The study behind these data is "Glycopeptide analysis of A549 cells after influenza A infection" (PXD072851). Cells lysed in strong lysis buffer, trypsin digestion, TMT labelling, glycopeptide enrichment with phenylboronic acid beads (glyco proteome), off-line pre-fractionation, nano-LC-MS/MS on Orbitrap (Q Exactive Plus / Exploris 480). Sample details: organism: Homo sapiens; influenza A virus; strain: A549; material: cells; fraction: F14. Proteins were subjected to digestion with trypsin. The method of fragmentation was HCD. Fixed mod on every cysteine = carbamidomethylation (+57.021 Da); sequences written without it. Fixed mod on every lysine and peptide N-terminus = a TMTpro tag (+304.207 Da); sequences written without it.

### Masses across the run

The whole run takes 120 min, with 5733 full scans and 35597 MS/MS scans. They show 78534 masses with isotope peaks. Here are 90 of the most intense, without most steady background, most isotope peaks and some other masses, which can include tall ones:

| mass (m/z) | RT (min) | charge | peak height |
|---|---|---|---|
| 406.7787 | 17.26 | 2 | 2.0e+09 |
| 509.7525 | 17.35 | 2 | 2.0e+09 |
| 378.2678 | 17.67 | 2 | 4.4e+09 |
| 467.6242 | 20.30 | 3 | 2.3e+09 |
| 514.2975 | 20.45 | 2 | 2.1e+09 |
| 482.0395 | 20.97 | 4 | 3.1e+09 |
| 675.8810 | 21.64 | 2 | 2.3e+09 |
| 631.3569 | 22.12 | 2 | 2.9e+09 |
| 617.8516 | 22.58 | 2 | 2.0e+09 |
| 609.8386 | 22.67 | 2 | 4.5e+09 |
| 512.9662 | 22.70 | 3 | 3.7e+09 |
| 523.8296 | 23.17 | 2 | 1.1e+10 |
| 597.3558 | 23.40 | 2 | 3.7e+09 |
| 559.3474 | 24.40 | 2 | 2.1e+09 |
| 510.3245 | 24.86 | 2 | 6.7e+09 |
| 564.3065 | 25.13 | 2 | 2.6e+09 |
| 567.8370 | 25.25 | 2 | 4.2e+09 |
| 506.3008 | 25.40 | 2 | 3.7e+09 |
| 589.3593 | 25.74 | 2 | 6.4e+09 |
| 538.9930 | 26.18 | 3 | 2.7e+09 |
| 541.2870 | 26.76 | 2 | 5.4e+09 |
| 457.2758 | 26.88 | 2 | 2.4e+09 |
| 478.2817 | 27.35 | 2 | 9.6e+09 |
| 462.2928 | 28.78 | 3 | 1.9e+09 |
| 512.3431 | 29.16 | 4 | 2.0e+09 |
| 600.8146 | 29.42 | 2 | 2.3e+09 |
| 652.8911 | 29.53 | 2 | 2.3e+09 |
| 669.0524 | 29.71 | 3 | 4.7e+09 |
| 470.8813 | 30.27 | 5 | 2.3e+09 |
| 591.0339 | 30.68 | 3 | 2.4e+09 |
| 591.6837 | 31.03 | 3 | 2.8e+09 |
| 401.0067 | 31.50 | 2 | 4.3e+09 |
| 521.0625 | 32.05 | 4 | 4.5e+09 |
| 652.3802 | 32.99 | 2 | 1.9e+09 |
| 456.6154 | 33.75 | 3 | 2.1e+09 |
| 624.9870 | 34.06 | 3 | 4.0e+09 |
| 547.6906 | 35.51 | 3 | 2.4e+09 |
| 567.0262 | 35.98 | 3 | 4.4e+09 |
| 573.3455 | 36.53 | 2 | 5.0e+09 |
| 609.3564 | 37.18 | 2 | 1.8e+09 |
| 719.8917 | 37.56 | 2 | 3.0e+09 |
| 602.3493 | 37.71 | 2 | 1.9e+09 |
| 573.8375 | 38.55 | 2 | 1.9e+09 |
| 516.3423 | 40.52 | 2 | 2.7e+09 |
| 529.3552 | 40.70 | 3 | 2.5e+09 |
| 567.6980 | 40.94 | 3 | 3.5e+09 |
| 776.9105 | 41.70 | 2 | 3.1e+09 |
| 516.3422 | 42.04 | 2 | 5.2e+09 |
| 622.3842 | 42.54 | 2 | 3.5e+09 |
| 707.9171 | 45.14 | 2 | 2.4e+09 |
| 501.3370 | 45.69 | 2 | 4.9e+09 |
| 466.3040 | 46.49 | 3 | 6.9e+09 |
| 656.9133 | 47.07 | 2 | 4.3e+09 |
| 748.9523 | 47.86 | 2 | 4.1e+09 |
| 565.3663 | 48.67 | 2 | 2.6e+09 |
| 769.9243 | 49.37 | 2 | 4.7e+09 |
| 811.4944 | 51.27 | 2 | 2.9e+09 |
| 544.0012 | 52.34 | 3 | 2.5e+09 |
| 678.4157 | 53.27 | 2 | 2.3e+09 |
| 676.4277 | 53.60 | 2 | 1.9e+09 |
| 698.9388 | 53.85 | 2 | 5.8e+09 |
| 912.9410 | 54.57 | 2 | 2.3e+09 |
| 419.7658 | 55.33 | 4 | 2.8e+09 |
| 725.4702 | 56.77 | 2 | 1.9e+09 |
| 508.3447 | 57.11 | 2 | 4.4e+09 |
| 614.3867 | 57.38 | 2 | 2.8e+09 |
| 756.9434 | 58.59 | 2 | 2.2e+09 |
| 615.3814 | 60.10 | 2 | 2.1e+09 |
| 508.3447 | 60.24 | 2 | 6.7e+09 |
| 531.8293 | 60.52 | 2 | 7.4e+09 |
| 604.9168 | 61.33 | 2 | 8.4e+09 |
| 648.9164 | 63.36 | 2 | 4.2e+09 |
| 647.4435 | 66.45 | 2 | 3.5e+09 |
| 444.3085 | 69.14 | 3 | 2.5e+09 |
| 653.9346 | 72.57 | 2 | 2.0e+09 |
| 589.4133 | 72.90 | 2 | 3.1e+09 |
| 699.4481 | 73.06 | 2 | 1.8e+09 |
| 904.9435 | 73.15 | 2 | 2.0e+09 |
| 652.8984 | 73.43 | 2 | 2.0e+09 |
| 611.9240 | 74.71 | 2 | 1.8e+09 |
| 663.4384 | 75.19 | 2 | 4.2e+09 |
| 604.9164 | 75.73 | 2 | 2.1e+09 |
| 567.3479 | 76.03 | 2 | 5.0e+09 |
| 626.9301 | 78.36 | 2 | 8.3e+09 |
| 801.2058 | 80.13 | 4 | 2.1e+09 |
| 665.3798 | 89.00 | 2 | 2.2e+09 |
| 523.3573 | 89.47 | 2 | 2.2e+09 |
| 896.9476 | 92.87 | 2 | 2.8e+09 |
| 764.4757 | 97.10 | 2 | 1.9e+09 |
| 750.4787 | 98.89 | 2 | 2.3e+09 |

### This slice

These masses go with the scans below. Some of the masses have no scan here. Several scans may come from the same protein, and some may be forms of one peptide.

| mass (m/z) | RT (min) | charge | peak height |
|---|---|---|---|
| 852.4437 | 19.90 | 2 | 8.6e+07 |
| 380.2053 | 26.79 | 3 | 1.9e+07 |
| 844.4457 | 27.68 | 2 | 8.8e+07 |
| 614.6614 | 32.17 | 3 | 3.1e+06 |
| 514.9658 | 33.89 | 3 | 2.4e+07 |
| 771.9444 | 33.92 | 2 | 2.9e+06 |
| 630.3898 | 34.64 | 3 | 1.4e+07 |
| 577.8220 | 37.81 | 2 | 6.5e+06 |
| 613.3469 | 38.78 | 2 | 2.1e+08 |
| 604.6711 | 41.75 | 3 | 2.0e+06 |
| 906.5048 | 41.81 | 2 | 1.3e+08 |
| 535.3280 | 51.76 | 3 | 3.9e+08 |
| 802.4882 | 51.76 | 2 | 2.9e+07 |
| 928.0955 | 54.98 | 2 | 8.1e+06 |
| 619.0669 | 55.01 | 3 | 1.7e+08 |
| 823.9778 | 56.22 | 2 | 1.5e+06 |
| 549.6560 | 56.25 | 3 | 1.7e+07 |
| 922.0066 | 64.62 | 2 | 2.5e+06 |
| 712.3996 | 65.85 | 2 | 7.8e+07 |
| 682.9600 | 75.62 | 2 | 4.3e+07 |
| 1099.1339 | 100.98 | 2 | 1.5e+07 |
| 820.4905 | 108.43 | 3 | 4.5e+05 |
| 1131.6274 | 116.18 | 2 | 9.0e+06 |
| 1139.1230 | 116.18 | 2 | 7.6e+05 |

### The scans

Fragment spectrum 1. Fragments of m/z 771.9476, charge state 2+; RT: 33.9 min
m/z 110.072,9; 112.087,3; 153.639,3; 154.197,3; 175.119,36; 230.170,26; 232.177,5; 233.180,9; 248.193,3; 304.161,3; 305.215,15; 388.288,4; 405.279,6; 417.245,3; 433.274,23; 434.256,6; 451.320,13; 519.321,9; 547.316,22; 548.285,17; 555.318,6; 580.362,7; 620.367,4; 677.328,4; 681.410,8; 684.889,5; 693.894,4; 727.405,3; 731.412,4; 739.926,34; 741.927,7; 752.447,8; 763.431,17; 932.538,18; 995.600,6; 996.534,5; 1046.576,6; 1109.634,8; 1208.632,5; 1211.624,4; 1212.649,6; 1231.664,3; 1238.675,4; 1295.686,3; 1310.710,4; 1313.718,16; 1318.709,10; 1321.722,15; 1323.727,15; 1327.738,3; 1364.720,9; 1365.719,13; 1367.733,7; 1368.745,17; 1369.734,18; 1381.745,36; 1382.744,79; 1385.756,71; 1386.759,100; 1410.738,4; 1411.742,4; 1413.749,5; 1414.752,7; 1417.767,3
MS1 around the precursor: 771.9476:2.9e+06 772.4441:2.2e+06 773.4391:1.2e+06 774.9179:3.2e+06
Suggested sequence: EKEMLER
Confidence: 0.99
Source protein: Tyrosine-protein kinase BAZ1B (BAZ1B, Q9UIG0)
Peak labels: 175.119 = y1, 763.431 = p-NH3^2+, 548.285 = y4, 305.215 = tag ion, 1109.634 = y6, 434.256 = b1, 995.600 = b3, 555.318 = y6^2+, 684.889 = b6^2+, 620.367 = b5^2+, 677.328 = y5, 112.087 = immonium R-NH3, 417.245 = y3, 304.161 = y2

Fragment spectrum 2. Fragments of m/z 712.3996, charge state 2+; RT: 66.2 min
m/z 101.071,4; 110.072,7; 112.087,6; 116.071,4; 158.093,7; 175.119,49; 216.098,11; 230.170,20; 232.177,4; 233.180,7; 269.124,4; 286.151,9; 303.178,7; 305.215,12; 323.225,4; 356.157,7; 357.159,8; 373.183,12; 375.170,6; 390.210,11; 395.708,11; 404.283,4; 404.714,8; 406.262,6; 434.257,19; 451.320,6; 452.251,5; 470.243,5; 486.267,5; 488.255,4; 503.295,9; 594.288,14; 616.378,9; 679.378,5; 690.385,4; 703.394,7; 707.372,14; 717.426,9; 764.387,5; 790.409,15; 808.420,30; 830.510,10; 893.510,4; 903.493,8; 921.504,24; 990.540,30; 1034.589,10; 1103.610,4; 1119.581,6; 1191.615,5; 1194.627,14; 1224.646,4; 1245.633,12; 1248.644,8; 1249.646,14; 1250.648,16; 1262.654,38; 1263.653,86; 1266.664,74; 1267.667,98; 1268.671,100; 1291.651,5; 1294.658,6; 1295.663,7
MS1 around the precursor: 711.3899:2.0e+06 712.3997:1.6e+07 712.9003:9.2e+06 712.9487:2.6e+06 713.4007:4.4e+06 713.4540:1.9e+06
Suggested sequence: ECLTLLSQR
Confidence: 0.99
Source protein: Metaxin-1 (MTX1, Q13505)
Peak labels: 175.119 = y1, 990.540 = y8, 808.420 = b4, 921.504 = b5, 434.257 = b1, 790.409 = b4-H2O, 707.372 = b3, 594.288 = b2, 373.183 = y3-NH3, 305.215 = tag ion, 390.210 = y3, 1034.589 = b6, 830.510 = y7, 616.378 = y5, 717.426 = y6, 286.151 = y2-NH3, 503.295 = y4, 357.159 = internal CLT-H2O, 903.493 = b5-H2O, 303.178 = y2, 158.093 = y1-NH3, 703.394 = p-H2O^2+, 375.170 = internal CLT, 112.087 = immonium R-NH3, 406.262 = a1, 679.378 = a3, 486.267 = y4-NH3, 101.071 = immonium Q, 893.510 = a5, 1103.610 = b7-H2O, 488.255 = internal CLTL

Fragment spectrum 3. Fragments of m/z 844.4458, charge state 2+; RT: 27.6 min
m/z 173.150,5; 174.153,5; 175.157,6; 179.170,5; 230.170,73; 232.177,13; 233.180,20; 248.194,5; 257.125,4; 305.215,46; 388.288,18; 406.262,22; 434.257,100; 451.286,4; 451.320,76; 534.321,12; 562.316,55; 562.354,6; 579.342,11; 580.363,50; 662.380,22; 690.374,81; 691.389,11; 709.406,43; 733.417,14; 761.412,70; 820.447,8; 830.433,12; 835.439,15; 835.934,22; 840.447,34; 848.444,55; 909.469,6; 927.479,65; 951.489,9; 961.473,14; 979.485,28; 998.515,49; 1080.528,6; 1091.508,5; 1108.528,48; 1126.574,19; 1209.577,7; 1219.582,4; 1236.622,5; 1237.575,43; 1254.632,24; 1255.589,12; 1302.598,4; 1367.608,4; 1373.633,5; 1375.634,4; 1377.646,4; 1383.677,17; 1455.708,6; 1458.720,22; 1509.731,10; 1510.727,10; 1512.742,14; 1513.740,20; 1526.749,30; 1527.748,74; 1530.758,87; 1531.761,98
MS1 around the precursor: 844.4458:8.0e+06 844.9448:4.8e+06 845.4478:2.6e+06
Suggested sequence: EQQASMEEK
Confidence: 0.99
Source protein: Nucleoprotein TPR (TPR, P12270)
Peak labels: 434.257 = b1, 690.374 = b3, 451.320 = y1, 761.412 = b4, 927.479 = y5, 848.444 = b5, 562.316 = b2, 580.363 = y2, 998.515 = y6, 1108.528 = b7, 305.215 = tag ion, 1237.575 = b8, 709.406 = y3, 840.447 = y4, 979.485 = b6, 1254.632 = y8, 662.380 = a3, 835.934 = p-NH3^2+, 406.262 = a1, 1126.574 = y7, 835.439 = p-H2O^2+, 961.473 = b6-H2O, 733.417 = a4, 534.321 = a2, 830.433 = b5-H2O, 691.389 = y3-H2O, 951.489 = a6, 820.447 = a5, 1209.577 = a8, 562.354 = y2-H2O, 909.469 = y5-H2O, 1080.528 = a7, 1236.622 = y8-H2O, 1091.508 = b7-NH3, 257.125 = internal QQ

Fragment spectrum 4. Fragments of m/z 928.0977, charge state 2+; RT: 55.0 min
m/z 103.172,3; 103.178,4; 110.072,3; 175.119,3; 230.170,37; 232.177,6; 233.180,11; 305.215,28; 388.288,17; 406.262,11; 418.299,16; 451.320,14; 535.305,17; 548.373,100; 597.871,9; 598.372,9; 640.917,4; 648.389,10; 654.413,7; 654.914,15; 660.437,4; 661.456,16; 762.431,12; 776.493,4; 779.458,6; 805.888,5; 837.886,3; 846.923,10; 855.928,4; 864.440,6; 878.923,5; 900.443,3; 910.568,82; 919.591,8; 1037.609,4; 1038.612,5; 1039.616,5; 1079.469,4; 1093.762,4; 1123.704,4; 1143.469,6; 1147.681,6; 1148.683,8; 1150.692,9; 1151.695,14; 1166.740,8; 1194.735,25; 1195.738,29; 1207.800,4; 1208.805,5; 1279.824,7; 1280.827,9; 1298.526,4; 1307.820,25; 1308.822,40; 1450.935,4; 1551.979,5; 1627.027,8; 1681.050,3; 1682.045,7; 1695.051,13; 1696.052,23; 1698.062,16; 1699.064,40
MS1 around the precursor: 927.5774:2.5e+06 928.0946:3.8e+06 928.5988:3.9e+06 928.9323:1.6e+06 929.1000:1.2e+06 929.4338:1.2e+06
Suggested sequence: TELNKLPK
Confidence: 0.99
Source protein: Nucleoprotein TPR (TPR, P12270)
Peak labels: 548.373 = y2, 1308.822 = b6 isotope, 1195.738 = b5 isotope, 305.215 = tag ion, 1307.820 = b6, 1194.735 = b5, 535.305 = b2, 661.456 = y3, 451.320 = y1, 762.431 = b4, 406.262 = b1, 648.389 = b3, 598.372 = b5^2+ isotope, 597.871 = b5^2+, 1280.827 = a6 isotope, 1166.740 = a5, 919.591 = p-NH3^2+, 654.413 = b6^2+, 1279.824 = a6, 1208.805 = y5 isotope, 1093.762 = y4, 660.437 = internal LNK, 1207.800 = y5

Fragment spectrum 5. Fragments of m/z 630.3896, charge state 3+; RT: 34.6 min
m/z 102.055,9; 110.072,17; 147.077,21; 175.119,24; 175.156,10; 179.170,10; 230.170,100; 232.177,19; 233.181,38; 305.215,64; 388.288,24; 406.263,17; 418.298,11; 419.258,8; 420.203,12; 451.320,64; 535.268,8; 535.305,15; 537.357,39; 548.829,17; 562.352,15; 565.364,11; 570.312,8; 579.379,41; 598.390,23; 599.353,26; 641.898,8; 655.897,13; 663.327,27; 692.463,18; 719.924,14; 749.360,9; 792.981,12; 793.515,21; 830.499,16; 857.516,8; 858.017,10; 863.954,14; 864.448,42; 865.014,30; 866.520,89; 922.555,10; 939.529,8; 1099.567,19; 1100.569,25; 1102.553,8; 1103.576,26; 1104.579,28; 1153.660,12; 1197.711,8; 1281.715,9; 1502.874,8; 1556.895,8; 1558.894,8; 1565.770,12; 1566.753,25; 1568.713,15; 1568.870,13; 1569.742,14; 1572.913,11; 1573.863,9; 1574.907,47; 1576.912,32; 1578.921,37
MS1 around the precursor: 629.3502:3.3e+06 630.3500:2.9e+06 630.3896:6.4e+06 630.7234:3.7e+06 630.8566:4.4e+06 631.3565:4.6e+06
Suggested sequence: TEKETIQK
Confidence: 0.99
Source protein: Nucleoprotein TPR (TPR, P12270)
Peak labels: 451.320 = y1, 305.215 = tag ion, 579.379 = y2, 599.353 = b5^2+, 793.515 = y4, 692.463 = y3, 406.263 = b1, 548.829 = b4^2+, 562.352 = y2-NH3, 535.305 = b2, 719.924 = b7^2+, 655.897 = b6^2+, 922.555 = y5, 102.055 = immonium E

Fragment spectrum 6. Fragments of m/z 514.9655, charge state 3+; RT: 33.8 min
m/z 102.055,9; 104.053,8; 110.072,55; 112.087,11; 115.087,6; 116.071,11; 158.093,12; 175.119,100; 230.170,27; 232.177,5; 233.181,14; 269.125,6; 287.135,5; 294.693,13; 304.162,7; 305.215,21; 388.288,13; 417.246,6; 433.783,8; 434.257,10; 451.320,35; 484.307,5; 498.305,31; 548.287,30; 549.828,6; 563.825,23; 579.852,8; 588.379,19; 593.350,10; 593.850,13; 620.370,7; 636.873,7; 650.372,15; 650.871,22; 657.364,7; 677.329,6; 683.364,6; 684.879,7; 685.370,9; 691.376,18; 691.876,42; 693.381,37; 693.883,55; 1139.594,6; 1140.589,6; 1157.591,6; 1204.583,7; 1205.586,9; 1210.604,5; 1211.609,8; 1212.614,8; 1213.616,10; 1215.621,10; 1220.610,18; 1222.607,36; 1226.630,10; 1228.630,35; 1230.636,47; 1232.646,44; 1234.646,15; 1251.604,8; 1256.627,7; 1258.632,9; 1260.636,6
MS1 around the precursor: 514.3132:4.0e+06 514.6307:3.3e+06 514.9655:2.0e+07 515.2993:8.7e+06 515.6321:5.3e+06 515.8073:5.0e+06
Same neutral mass as scan 1, at another charge and at about the same time. Recurring here: scan 1's b1, b5^2+, y1, y2, y3, y4 and y5.
Suggested sequence: EKEMLER
Confidence: 0.99
Source protein: Tyrosine-protein kinase BAZ1B (BAZ1B, Q9UIG0)
Peak labels: 175.119 = y1, 498.305 = b3^2+, 548.287 = y4, 563.825 = b4^2+, 305.215 = tag ion, 158.093 = y1-NH3, 112.087 = immonium R-NH3, 434.257 = b1, 102.055 = immonium E, 433.783 = b2^2+, 104.053 = immonium M, 620.370 = b5^2+, 304.162 = y2, 677.329 = y5, 417.246 = y3, 287.135 = y2-NH3

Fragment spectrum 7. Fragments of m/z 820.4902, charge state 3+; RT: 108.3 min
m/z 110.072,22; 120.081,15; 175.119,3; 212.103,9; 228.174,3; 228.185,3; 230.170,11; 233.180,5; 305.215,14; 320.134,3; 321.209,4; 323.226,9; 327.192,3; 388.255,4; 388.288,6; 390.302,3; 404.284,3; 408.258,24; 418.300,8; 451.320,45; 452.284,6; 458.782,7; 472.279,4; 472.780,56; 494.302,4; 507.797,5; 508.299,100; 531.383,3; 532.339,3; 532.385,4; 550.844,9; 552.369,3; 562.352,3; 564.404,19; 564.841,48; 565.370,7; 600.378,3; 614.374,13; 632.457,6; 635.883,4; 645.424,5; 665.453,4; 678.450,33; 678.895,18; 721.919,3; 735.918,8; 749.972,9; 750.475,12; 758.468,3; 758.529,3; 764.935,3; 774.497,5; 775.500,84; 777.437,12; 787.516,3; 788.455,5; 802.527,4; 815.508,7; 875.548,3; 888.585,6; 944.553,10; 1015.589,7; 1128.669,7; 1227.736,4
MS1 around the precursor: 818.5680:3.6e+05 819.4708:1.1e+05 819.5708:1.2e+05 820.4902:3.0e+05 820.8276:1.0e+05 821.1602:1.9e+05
Suggested sequence: FILHEALVENTIPNIK
Confidence: 0.99
Source protein: Opioid growth factor receptor-like protein 1 (OGFRL1, Q5TC84)
Peak labels: 508.299 = b6^2+, 775.500 = y4, 472.780 = b5^2+, 564.841 = b7^2+, 451.320 = y1, 678.450 = b3, 408.258 = b4^2+, 110.072 = immonium H, 564.404 = y2, 678.895 = b9^2+, 120.081 = immonium F, 305.215 = tag ion, 614.374 = b8^2+, 777.437 = b11-H2O^2+, 944.553 = b5, 212.103 = internal PN, 735.918 = b10^2+, 1015.589 = b6, 565.370 = b2, 1128.669 = b7, 815.508 = b4, 452.284 = b1, 888.585 = y5, 1227.736 = b8, 388.255 = y4^2+, 787.516 = a4

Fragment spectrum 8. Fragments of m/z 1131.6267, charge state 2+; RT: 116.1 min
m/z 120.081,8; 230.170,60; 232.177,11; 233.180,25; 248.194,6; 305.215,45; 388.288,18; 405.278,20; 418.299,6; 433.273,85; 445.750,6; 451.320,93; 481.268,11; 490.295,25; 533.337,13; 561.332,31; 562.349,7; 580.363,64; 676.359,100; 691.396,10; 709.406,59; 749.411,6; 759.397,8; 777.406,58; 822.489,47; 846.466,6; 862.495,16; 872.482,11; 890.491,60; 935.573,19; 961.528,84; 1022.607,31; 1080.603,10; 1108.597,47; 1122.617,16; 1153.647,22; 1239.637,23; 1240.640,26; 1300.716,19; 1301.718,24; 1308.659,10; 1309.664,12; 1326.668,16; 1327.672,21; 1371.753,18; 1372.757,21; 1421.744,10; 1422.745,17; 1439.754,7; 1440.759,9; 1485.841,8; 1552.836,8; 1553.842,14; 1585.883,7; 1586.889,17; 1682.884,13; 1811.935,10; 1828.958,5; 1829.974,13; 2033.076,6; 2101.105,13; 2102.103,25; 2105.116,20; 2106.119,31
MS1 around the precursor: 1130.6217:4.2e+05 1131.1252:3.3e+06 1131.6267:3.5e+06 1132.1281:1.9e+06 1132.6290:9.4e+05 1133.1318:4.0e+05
Suggested sequence: QGADTLAFMSLLEEK picked at isotope +1
Confidence: 0.99
Source protein: Metaxin-1 (MTX1, Q13505)
Peak labels: 676.359 = b4, 451.320 = y1, 433.273 = b1, 961.528 = b7, 580.363 = y2, 890.491 = b6, 709.406 = y3, 777.406 = b5, 822.489 = y4, 1108.597 = b8, 305.215 = tag ion, 561.332 = b3, 1022.607 = y6, 1240.640 = b9 isotope, 490.295 = b2, 1301.718 = y8 isotope, 1239.637 = b9, 1153.647 = y7, 1372.757 = y9 isotope, 1327.672 = b10 isotope, 405.278 = a1, 935.573 = y5, 1300.716 = y8, 1371.753 = y9, 1422.745 = b11-H2O isotope, 1586.889 = y11 isotope, 1122.617 = p-NH3^2+, 862.495 = a6, 1326.668 = b10, 1553.842 = b12 isotope, 533.337 = a3, 1829.974 = y14 isotope, 1309.664 = b10-H2O isotope, 872.482 = b6-H2O, 1421.744 = b11-H2O, 1811.935 = y14-NH3, 691.396 = y3-H2O, 1080.603 = a8, 1308.659 = b10-H2O, 1440.759 = b11 isotope, 120.081 = immonium F, 759.397 = b5-H2O, 1552.836 = b12, 562.349 = y2-H2O, 1585.883 = y11, 1439.754 = b11, 749.411 = a5, 1828.958 = y14

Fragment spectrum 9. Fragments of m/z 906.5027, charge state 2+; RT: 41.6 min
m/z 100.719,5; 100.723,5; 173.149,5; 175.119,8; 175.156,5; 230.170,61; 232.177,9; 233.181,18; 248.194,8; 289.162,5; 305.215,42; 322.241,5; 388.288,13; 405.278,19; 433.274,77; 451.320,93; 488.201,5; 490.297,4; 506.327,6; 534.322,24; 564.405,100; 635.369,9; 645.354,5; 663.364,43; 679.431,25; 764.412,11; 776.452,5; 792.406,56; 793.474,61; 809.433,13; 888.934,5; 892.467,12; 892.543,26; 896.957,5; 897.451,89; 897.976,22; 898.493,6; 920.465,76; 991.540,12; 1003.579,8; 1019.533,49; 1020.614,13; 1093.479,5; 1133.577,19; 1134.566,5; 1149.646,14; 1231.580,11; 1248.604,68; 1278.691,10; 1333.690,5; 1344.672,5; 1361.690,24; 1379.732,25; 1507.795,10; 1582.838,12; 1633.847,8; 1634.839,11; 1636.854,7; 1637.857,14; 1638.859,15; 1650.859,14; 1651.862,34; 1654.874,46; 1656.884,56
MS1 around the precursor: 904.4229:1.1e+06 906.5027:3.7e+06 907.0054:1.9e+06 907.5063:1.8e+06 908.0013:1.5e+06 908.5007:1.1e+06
Suggested sequence: QTEEQVNDLK
Confidence: 0.99
Source protein: Nucleoprotein TPR (TPR, P12270)
Peak labels: 564.405 = y2, 451.320 = y1, 433.274 = b1, 920.465 = b5, 1248.604 = b8, 793.474 = y4, 792.406 = b4, 1019.533 = b6, 663.364 = b3, 305.215 = tag ion, 892.543 = y5, 679.431 = y3, 1379.732 = y9, 1361.690 = b9, 534.322 = b2, 405.278 = a1, 1133.577 = b7, 1149.646 = y7, 991.540 = a6, 892.467 = a5, 764.412 = a4, 1231.580 = b8-NH3, 1278.691 = y8, 635.369 = a3, 1003.579 = y6-NH3, 506.327 = a2, 776.452 = y4-NH3, 1344.672 = b9-NH3, 645.354 = b3-H2O, 1333.690 = a9, 488.201 = internal TEEQ

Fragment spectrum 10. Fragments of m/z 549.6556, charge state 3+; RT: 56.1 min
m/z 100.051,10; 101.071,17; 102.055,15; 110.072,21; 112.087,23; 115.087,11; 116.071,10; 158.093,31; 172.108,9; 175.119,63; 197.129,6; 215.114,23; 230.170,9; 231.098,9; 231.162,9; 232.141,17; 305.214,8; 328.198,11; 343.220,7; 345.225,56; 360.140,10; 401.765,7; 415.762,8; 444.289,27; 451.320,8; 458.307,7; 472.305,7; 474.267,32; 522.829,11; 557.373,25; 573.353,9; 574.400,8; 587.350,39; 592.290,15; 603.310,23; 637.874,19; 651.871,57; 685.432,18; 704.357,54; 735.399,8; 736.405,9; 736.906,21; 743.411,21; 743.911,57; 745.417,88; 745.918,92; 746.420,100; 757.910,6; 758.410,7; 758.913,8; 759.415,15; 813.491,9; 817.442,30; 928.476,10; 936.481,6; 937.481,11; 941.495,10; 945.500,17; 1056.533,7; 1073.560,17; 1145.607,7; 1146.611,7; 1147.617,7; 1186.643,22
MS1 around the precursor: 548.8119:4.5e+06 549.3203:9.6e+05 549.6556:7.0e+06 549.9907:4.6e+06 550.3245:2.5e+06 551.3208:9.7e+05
Suggested sequence: RIQQLTEEIGR
Confidence: 0.99
Source protein: Nucleoprotein TPR (TPR, P12270)
Peak labels: 175.119 = y1, 651.871 = b8^2+, 345.225 = y3, 704.357 = y6, 587.350 = b7^2+, 474.267 = y4, 158.093 = y1-NH3, 817.442 = y7, 557.373 = b2-NH3, 215.114 = y2-NH3, 112.087 = immonium R-NH3, 603.310 = y5, 1186.643 = y10, 685.432 = b3-NH3, 101.071 = immonium Q, 945.500 = y8, 232.141 = y2, 1073.560 = y9, 102.055 = immonium E, 522.829 = b6^2+, 328.198 = y3-NH3, 360.140 = internal TEE, 928.476 = y8-NH3, 813.491 = b4-NH3, 231.098 = internal TE, 231.162 = b1^2+, 305.214 = tag ion, 574.400 = b2, 415.762 = b4^2+, 1056.533 = y9-NH3, 343.220 = b3-NH3^2+, 472.305 = b5^2+

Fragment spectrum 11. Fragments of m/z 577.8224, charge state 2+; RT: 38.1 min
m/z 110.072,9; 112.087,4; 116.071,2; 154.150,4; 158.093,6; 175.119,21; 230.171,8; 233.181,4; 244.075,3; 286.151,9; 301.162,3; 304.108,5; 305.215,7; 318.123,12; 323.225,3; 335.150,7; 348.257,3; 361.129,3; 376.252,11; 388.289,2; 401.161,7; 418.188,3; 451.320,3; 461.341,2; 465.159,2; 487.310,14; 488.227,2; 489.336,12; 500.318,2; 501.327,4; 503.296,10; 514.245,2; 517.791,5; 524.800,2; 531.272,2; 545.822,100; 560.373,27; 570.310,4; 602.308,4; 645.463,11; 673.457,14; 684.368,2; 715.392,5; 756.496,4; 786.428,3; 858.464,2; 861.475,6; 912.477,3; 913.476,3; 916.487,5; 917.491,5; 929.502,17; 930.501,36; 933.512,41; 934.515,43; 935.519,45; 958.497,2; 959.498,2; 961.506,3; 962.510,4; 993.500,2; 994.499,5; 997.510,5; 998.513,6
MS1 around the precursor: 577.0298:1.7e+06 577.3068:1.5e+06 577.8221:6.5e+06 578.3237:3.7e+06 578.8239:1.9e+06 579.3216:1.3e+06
Suggested sequence: ALAIM[Oxidation]CR
Confidence: 0.99
Source protein: Poly(U)-binding-splicing factor PUF60 (PUF60, Q9UHX1)
Peak labels: 545.822 = p-CH4SO^2+, 560.373 = b3, 175.119 = y1, 673.457 = b4, 318.123 = y2-NH3, 489.336 = b2, 376.252 = b1, 645.463 = a4, 305.215 = tag ion, 335.150 = y2, 158.093 = y1-NH3, 715.392 = y6-CH4SO, 112.087 = immonium R-NH3, 756.496 = b5-CH4SO, 602.308 = y5-CH4SO, 962.510 = b6-H2O, 348.257 = a1, 418.188 = y3-CH4SO, 531.272 = y4-CH4SO, 461.341 = a2, 465.159 = y3-NH3

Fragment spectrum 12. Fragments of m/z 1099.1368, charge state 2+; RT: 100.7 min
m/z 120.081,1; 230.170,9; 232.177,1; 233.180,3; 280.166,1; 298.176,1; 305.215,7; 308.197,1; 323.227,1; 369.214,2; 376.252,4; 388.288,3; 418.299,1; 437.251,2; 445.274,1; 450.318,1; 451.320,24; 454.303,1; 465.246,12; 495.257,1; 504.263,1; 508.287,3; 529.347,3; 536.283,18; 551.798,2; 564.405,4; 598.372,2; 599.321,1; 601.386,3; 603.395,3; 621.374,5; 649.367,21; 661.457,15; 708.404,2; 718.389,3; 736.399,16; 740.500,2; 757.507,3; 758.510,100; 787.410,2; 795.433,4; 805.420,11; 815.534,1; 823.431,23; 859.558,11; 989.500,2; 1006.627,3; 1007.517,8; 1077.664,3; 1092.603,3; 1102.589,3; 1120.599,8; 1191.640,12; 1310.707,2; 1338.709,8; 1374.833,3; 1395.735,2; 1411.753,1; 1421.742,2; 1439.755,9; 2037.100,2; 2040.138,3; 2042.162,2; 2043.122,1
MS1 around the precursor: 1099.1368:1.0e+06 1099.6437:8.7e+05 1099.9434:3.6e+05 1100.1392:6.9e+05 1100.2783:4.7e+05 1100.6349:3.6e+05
Suggested sequence: CALSSPSLAFTPPIK
Confidence: 0.99
Source protein: Nucleoporin NUP35 (NUP35, Q8NFH5)
Peak labels: 758.510 = y4, 451.320 = y1, 823.431 = b5, 649.367 = b3, 536.283 = b2, 736.399 = b4, 661.457 = y3, 1191.640 = b9, 465.246 = b1, 859.558 = y5, 805.420 = b5-H2O, 1439.755 = b11, 1338.709 = b10, 1007.517 = b7, 1120.599 = b8, 305.215 = tag ion, 621.374 = a3, 795.433 = a5, 564.405 = y2, 1092.603 = a8, 1102.589 = b8-H2O, 718.389 = b4-H2O, 1374.833 = y10, 508.287 = a2, 1006.627 = y6, 1077.664 = y7, 437.251 = a1, 1421.742 = b11-H2O, 989.500 = b7-H2O, 740.500 = y4-H2O, 708.404 = a4, 1310.707 = a10, 369.214 = internal PSLA, 308.197 = internal PPI, 1411.753 = a11, 120.081 = immonium F, 280.166 = internal PSL-H2O, 298.176 = internal PSL

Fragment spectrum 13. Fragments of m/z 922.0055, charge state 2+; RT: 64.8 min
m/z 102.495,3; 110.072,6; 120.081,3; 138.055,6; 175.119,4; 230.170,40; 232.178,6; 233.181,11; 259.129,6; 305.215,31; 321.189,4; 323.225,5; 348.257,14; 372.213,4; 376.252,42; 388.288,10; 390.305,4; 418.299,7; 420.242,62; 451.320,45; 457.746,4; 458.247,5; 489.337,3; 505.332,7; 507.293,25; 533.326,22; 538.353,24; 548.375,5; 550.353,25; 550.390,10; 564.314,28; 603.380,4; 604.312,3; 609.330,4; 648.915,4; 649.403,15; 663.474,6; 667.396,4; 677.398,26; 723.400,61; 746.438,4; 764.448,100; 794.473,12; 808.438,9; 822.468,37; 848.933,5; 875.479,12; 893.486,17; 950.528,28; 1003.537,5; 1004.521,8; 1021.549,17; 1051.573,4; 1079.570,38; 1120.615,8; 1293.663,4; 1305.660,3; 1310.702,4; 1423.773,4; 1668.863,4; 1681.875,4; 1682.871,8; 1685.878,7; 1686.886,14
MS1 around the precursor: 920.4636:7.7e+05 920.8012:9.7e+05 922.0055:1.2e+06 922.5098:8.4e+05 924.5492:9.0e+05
Suggested sequence: DIW[Trp->Kynurenin]VQEPESK
Confidence: 0.90
Source protein: Amine oxidase [flavin-containing] A (MAOA, P21397)
Peak labels: 764.448 = y4, 420.242 = b1, 723.400 = b3, 451.320 = y1, 1079.570 = b6, 822.468 = b4, 305.215 = tag ion, 950.528 = b5, 538.353 = y2, 533.326 = b2, 893.486 = y5, 1021.549 = y6, 875.479 = y5-H2O, 794.473 = a4, 1004.521 = y6-NH3, 1120.615 = y7, 505.332 = a2, 1003.537 = y6-H2O, 1310.702 = y8, 1293.663 = y8-NH3, 1051.573 = a6, 667.396 = y3, 746.438 = y4-H2O, 1423.773 = y9, 1305.660 = b8

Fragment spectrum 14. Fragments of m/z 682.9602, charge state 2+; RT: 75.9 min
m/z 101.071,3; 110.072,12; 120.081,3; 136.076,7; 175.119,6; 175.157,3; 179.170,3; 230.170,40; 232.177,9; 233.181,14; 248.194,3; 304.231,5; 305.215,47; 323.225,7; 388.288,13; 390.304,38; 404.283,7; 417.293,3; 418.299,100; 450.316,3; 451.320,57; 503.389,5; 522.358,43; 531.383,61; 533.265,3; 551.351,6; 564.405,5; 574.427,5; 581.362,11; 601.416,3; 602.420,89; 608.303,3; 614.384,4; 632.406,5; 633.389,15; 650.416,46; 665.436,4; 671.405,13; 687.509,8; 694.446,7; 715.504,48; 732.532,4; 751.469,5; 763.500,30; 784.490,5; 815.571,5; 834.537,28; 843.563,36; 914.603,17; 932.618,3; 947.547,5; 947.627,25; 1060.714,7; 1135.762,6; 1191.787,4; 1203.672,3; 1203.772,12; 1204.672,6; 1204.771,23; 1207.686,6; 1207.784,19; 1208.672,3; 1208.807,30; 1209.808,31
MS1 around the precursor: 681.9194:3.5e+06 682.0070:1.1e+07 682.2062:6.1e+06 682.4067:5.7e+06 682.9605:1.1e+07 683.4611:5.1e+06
Suggested sequence: LLAIQAK
Confidence: 0.99
Source protein: Tyrosine-protein kinase BAZ1B (BAZ1B, Q9UIG0)
Peak labels: 418.299 = b1, 602.420 = b3, 531.383 = b2, 451.320 = y1, 715.504 = b4, 305.215 = tag ion, 650.416 = y3, 522.358 = y2, 390.304 = a1, 843.563 = b5, 763.500 = y4, 834.537 = y5, 947.627 = y6, 914.603 = b6, 633.389 = y3-NH3, 687.509 = a4, 574.427 = a3, 503.389 = a2, 632.406 = y3-H2O, 815.571 = a5, 101.071 = immonium Q

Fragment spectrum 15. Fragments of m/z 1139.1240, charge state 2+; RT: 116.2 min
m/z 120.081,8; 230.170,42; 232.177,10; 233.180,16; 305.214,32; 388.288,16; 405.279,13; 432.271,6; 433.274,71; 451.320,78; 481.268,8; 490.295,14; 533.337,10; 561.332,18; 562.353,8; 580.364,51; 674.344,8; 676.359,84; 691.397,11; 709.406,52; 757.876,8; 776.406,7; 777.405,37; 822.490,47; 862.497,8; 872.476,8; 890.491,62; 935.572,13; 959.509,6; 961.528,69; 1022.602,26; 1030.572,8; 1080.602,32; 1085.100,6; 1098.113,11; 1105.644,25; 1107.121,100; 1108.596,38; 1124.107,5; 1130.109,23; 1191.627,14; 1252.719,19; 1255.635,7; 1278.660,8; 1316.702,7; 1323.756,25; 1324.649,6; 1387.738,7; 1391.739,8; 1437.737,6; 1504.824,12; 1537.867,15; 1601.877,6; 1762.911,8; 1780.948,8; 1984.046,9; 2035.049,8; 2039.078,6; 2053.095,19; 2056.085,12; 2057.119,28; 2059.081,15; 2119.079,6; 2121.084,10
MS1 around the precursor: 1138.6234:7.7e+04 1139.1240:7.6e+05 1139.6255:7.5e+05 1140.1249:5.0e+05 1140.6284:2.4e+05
Suggested sequence: QGADTLAFM[Oxidation]SLLEEK
Confidence: 0.99
Source protein: Metaxin-1 (MTX1, Q13505)
Peak labels: 1107.121 = p-CH4SO^2+, 676.359 = b4, 451.320 = y1, 433.274 = b1, 961.528 = b7, 890.491 = b6, 709.406 = y3, 580.364 = y2, 822.490 = y4, 1108.596 = b8, 777.405 = b5, 305.214 = tag ion, 1080.602 = a8, 1022.602 = y6, 1105.644 = y7-CH4SO, 1323.756 = y9-CH4SO, 1130.109 = p-H2O^2+, 1252.719 = y8-CH4SO, 561.332 = b3, 1191.627 = b9-CH4SO, 490.295 = b2, 405.279 = a1, 935.572 = y5, 1504.824 = b12-CH4SO, 691.397 = y3-H2O, 533.337 = a3, 1278.660 = b10-CH4SO, 872.476 = b6-H2O, 562.353 = y2-H2O, 120.081 = immonium F, 862.497 = a6, 1762.911 = b14-CH4SO, 1387.738 = y9, 1316.702 = y8, 1255.635 = b9, 1601.877 = y11, 1324.649 = b10-H2O, 1437.737 = b11-H2O

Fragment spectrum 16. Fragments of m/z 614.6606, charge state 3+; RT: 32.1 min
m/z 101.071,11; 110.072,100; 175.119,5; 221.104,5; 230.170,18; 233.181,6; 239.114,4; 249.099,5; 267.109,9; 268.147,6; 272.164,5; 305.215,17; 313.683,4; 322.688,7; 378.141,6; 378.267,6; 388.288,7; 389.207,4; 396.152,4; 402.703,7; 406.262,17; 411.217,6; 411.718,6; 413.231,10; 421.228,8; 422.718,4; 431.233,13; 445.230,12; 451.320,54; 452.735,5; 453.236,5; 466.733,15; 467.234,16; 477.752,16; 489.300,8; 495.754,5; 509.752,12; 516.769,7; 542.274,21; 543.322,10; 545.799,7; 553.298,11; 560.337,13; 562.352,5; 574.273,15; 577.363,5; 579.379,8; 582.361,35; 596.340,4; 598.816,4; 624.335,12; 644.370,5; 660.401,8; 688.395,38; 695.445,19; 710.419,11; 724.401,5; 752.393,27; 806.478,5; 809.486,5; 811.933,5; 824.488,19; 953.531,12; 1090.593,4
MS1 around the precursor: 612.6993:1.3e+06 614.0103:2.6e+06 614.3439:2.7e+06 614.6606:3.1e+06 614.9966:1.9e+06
Suggested sequence: TM[Oxidation]AQHEELMK
Confidence: 0.90
Source protein: Nucleoprotein TPR (TPR, P12270)
Peak labels: 110.072 = immonium H, 451.320 = y1, 688.395 = b4-CH4SO, 582.361 = y2, 752.393 = b4, 824.488 = y4, 695.445 = y3, 406.262 = b1, 305.215 = tag ion, 574.273 = b7^2+, 560.337 = b3-CH4SO, 624.335 = b3, 953.531 = y5, 445.230 = b5^2+, 509.752 = b6^2+, 553.298 = b2, 101.071 = immonium Q, 267.109 = internal HE, 489.300 = b2-CH4SO, 545.799 = y6^2+, 378.141 = internal HEE-H2O, 378.267 = a1, 249.099 = internal HE-H2O, 806.478 = y4-H2O, 724.401 = a4, 596.340 = a3, 1090.593 = y6, 396.152 = internal HEE, 239.114 = internal HE-CO

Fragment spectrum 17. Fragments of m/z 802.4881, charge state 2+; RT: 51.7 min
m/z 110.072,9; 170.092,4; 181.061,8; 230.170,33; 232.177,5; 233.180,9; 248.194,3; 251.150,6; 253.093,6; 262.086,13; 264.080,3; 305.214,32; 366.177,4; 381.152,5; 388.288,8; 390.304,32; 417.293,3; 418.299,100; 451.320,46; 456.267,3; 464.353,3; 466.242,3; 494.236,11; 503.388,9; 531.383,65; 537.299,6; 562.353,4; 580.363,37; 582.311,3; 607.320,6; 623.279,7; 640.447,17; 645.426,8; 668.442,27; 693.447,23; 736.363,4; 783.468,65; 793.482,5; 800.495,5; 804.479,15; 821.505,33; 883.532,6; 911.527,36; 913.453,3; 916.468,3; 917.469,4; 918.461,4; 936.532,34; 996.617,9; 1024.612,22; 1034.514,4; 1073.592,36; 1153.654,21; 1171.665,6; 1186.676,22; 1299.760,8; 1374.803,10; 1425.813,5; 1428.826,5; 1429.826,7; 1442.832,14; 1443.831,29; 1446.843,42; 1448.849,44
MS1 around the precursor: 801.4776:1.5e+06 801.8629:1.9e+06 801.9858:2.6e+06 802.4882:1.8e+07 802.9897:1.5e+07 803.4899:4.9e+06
Suggested sequence: LLHDQIEK
Confidence: 0.99
Source protein: Nucleoprotein TPR (TPR, P12270)
Peak labels: 418.299 = b1, 531.383 = b2, 783.468 = b4, 451.320 = y1, 580.363 = y2, 911.527 = b5, 1073.592 = y6, 936.532 = y5, 821.505 = y4, 305.214 = tag ion, 390.304 = a1, 668.442 = b3, 693.447 = y3, 1024.612 = b6, 1186.676 = y7, 1153.654 = b7, 640.447 = a3, 804.479 = y4-NH3, 494.236 = internal LHDQ, 996.617 = a6, 503.388 = a2, 110.072 = immonium H, 537.299 = y6^2+, 883.532 = a5, 253.093 = internal HD, 251.150 = internal LH, 793.482 = p-H2O^2+, 381.152 = internal HDQ, 562.353 = y2-H2O, 366.177 = internal LHD, 456.267 = b5^2+

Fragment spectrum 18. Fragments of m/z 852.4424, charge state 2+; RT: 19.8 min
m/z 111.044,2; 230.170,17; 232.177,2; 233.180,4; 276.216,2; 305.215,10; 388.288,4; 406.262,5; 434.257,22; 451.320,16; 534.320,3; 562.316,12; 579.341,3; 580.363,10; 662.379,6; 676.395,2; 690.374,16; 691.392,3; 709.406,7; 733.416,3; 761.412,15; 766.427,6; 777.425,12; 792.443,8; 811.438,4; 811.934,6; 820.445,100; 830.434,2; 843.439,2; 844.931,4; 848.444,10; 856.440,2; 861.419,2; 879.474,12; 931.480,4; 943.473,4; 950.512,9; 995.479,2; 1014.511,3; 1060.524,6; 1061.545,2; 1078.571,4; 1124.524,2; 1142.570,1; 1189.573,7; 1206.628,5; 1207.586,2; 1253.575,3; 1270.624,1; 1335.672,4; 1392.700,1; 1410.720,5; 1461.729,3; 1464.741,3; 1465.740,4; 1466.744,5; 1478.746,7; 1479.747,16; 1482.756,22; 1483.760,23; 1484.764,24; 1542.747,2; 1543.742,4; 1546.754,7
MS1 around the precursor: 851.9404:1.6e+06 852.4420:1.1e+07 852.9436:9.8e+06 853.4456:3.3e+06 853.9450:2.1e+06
Compared with scan 3, the neutral mass is about 15.99 Da heavier. Shared peaks include that scan's b1, b2, b3, b4, b5, y1, y2 and y3. Shifted by that mass: that scan's b6 to 995.479, b7 to 1124.524, b8 to 1253.575, y4 to 856.440, y5 to 943.473.
Suggested sequence: EQQASM[Oxidation]EEK
Confidence: 0.99
Source protein: Nucleoprotein TPR (TPR, P12270)
Peak labels: 820.445 = a5, 434.257 = b1, 451.320 = y1, 690.374 = b3, 761.412 = b4, 562.316 = b2, 879.474 = y5-CH4SO, 305.215 = tag ion, 848.444 = b5, 580.363 = y2, 950.512 = y6-CH4SO, 792.443 = y4-CH4SO, 709.406 = y3, 1189.573 = b8-CH4SO, 662.379 = a3, 1060.524 = b7-CH4SO, 406.262 = a1, 1206.628 = y8-CH4SO, 1078.571 = y7-CH4SO, 931.480 = b6-CH4SO, 943.473 = y5, 1253.575 = b8, 1014.511 = y6, 534.320 = a2, 733.416 = a4, 691.392 = y3-H2O, 843.439 = p-H2O^2+, 1124.524 = b7, 856.440 = y4, 830.434 = b5-H2O, 995.479 = b6, 1270.624 = y8, 1142.570 = y7

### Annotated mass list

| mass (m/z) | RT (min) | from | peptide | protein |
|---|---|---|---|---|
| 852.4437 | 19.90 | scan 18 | EQQASM[Oxidation]EEK | TPR |
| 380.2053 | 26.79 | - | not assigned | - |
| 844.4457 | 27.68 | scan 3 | EQQASMEEK | TPR |
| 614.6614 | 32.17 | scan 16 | TM[Oxidation]AQHEELMK | TPR |
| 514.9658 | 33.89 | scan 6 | EKEMLER | BAZ1B |
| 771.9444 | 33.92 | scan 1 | EKEMLER | BAZ1B |
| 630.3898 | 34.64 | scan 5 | TEKETIQK | TPR |
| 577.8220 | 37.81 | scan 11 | ALAIM[Oxidation]CR | PUF60 |
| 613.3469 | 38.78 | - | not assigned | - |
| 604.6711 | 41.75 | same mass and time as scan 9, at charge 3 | QTEEQVNDLK | TPR |
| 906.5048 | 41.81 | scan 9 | QTEEQVNDLK | TPR |
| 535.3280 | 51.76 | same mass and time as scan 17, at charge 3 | LLHDQIEK | TPR |
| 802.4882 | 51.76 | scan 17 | LLHDQIEK | TPR |
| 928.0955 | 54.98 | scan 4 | TELNKLPK | TPR |
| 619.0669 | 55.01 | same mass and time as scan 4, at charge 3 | TELNKLPK | TPR |
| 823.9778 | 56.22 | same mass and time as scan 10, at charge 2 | RIQQLTEEIGR | TPR |
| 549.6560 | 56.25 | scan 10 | RIQQLTEEIGR | TPR |
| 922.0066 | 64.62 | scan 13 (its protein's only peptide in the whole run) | DIW[Trp->Kynurenin]VQEPESK | MAOA (rests on one peptide) |
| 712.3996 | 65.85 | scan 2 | ECLTLLSQR | MTX1 |
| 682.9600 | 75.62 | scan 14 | LLAIQAK | BAZ1B |
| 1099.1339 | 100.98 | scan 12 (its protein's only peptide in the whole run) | CALSSPSLAFTPPIK | NUP35 (rests on one peptide) |
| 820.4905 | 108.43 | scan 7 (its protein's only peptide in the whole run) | FILHEALVENTIPNIK | OGFRL1 (rests on one peptide) |
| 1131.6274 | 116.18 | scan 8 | QGADTLAFMSLLEEK picked at isotope +1 | MTX1 |
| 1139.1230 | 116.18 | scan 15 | QGADTLAFM[Oxidation]SLLEEK | MTX1 |

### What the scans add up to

- Scans 1, 6 and 14: 2 peptides of Tyrosine-protein kinase BAZ1B (BAZ1B, Q9UIG0). These scans cover residues 567-573 and 847-853 of its 1483 residues.
- Scans 2, 8 and 15: 2 peptides of Metaxin-1 (MTX1, Q13505). These scans cover residues 238-252 and 325-333 of its 466 residues.
- Scans 3, 4, 5, 9, 10, 16, 17 and 18: 7 peptides of Nucleoprotein TPR (TPR, P12270). These scans cover residues 12-19, 266-274, 943-952, 1158-1165, 1255-1264, 1367-1377 and 1408-1415 of its 2363 residues.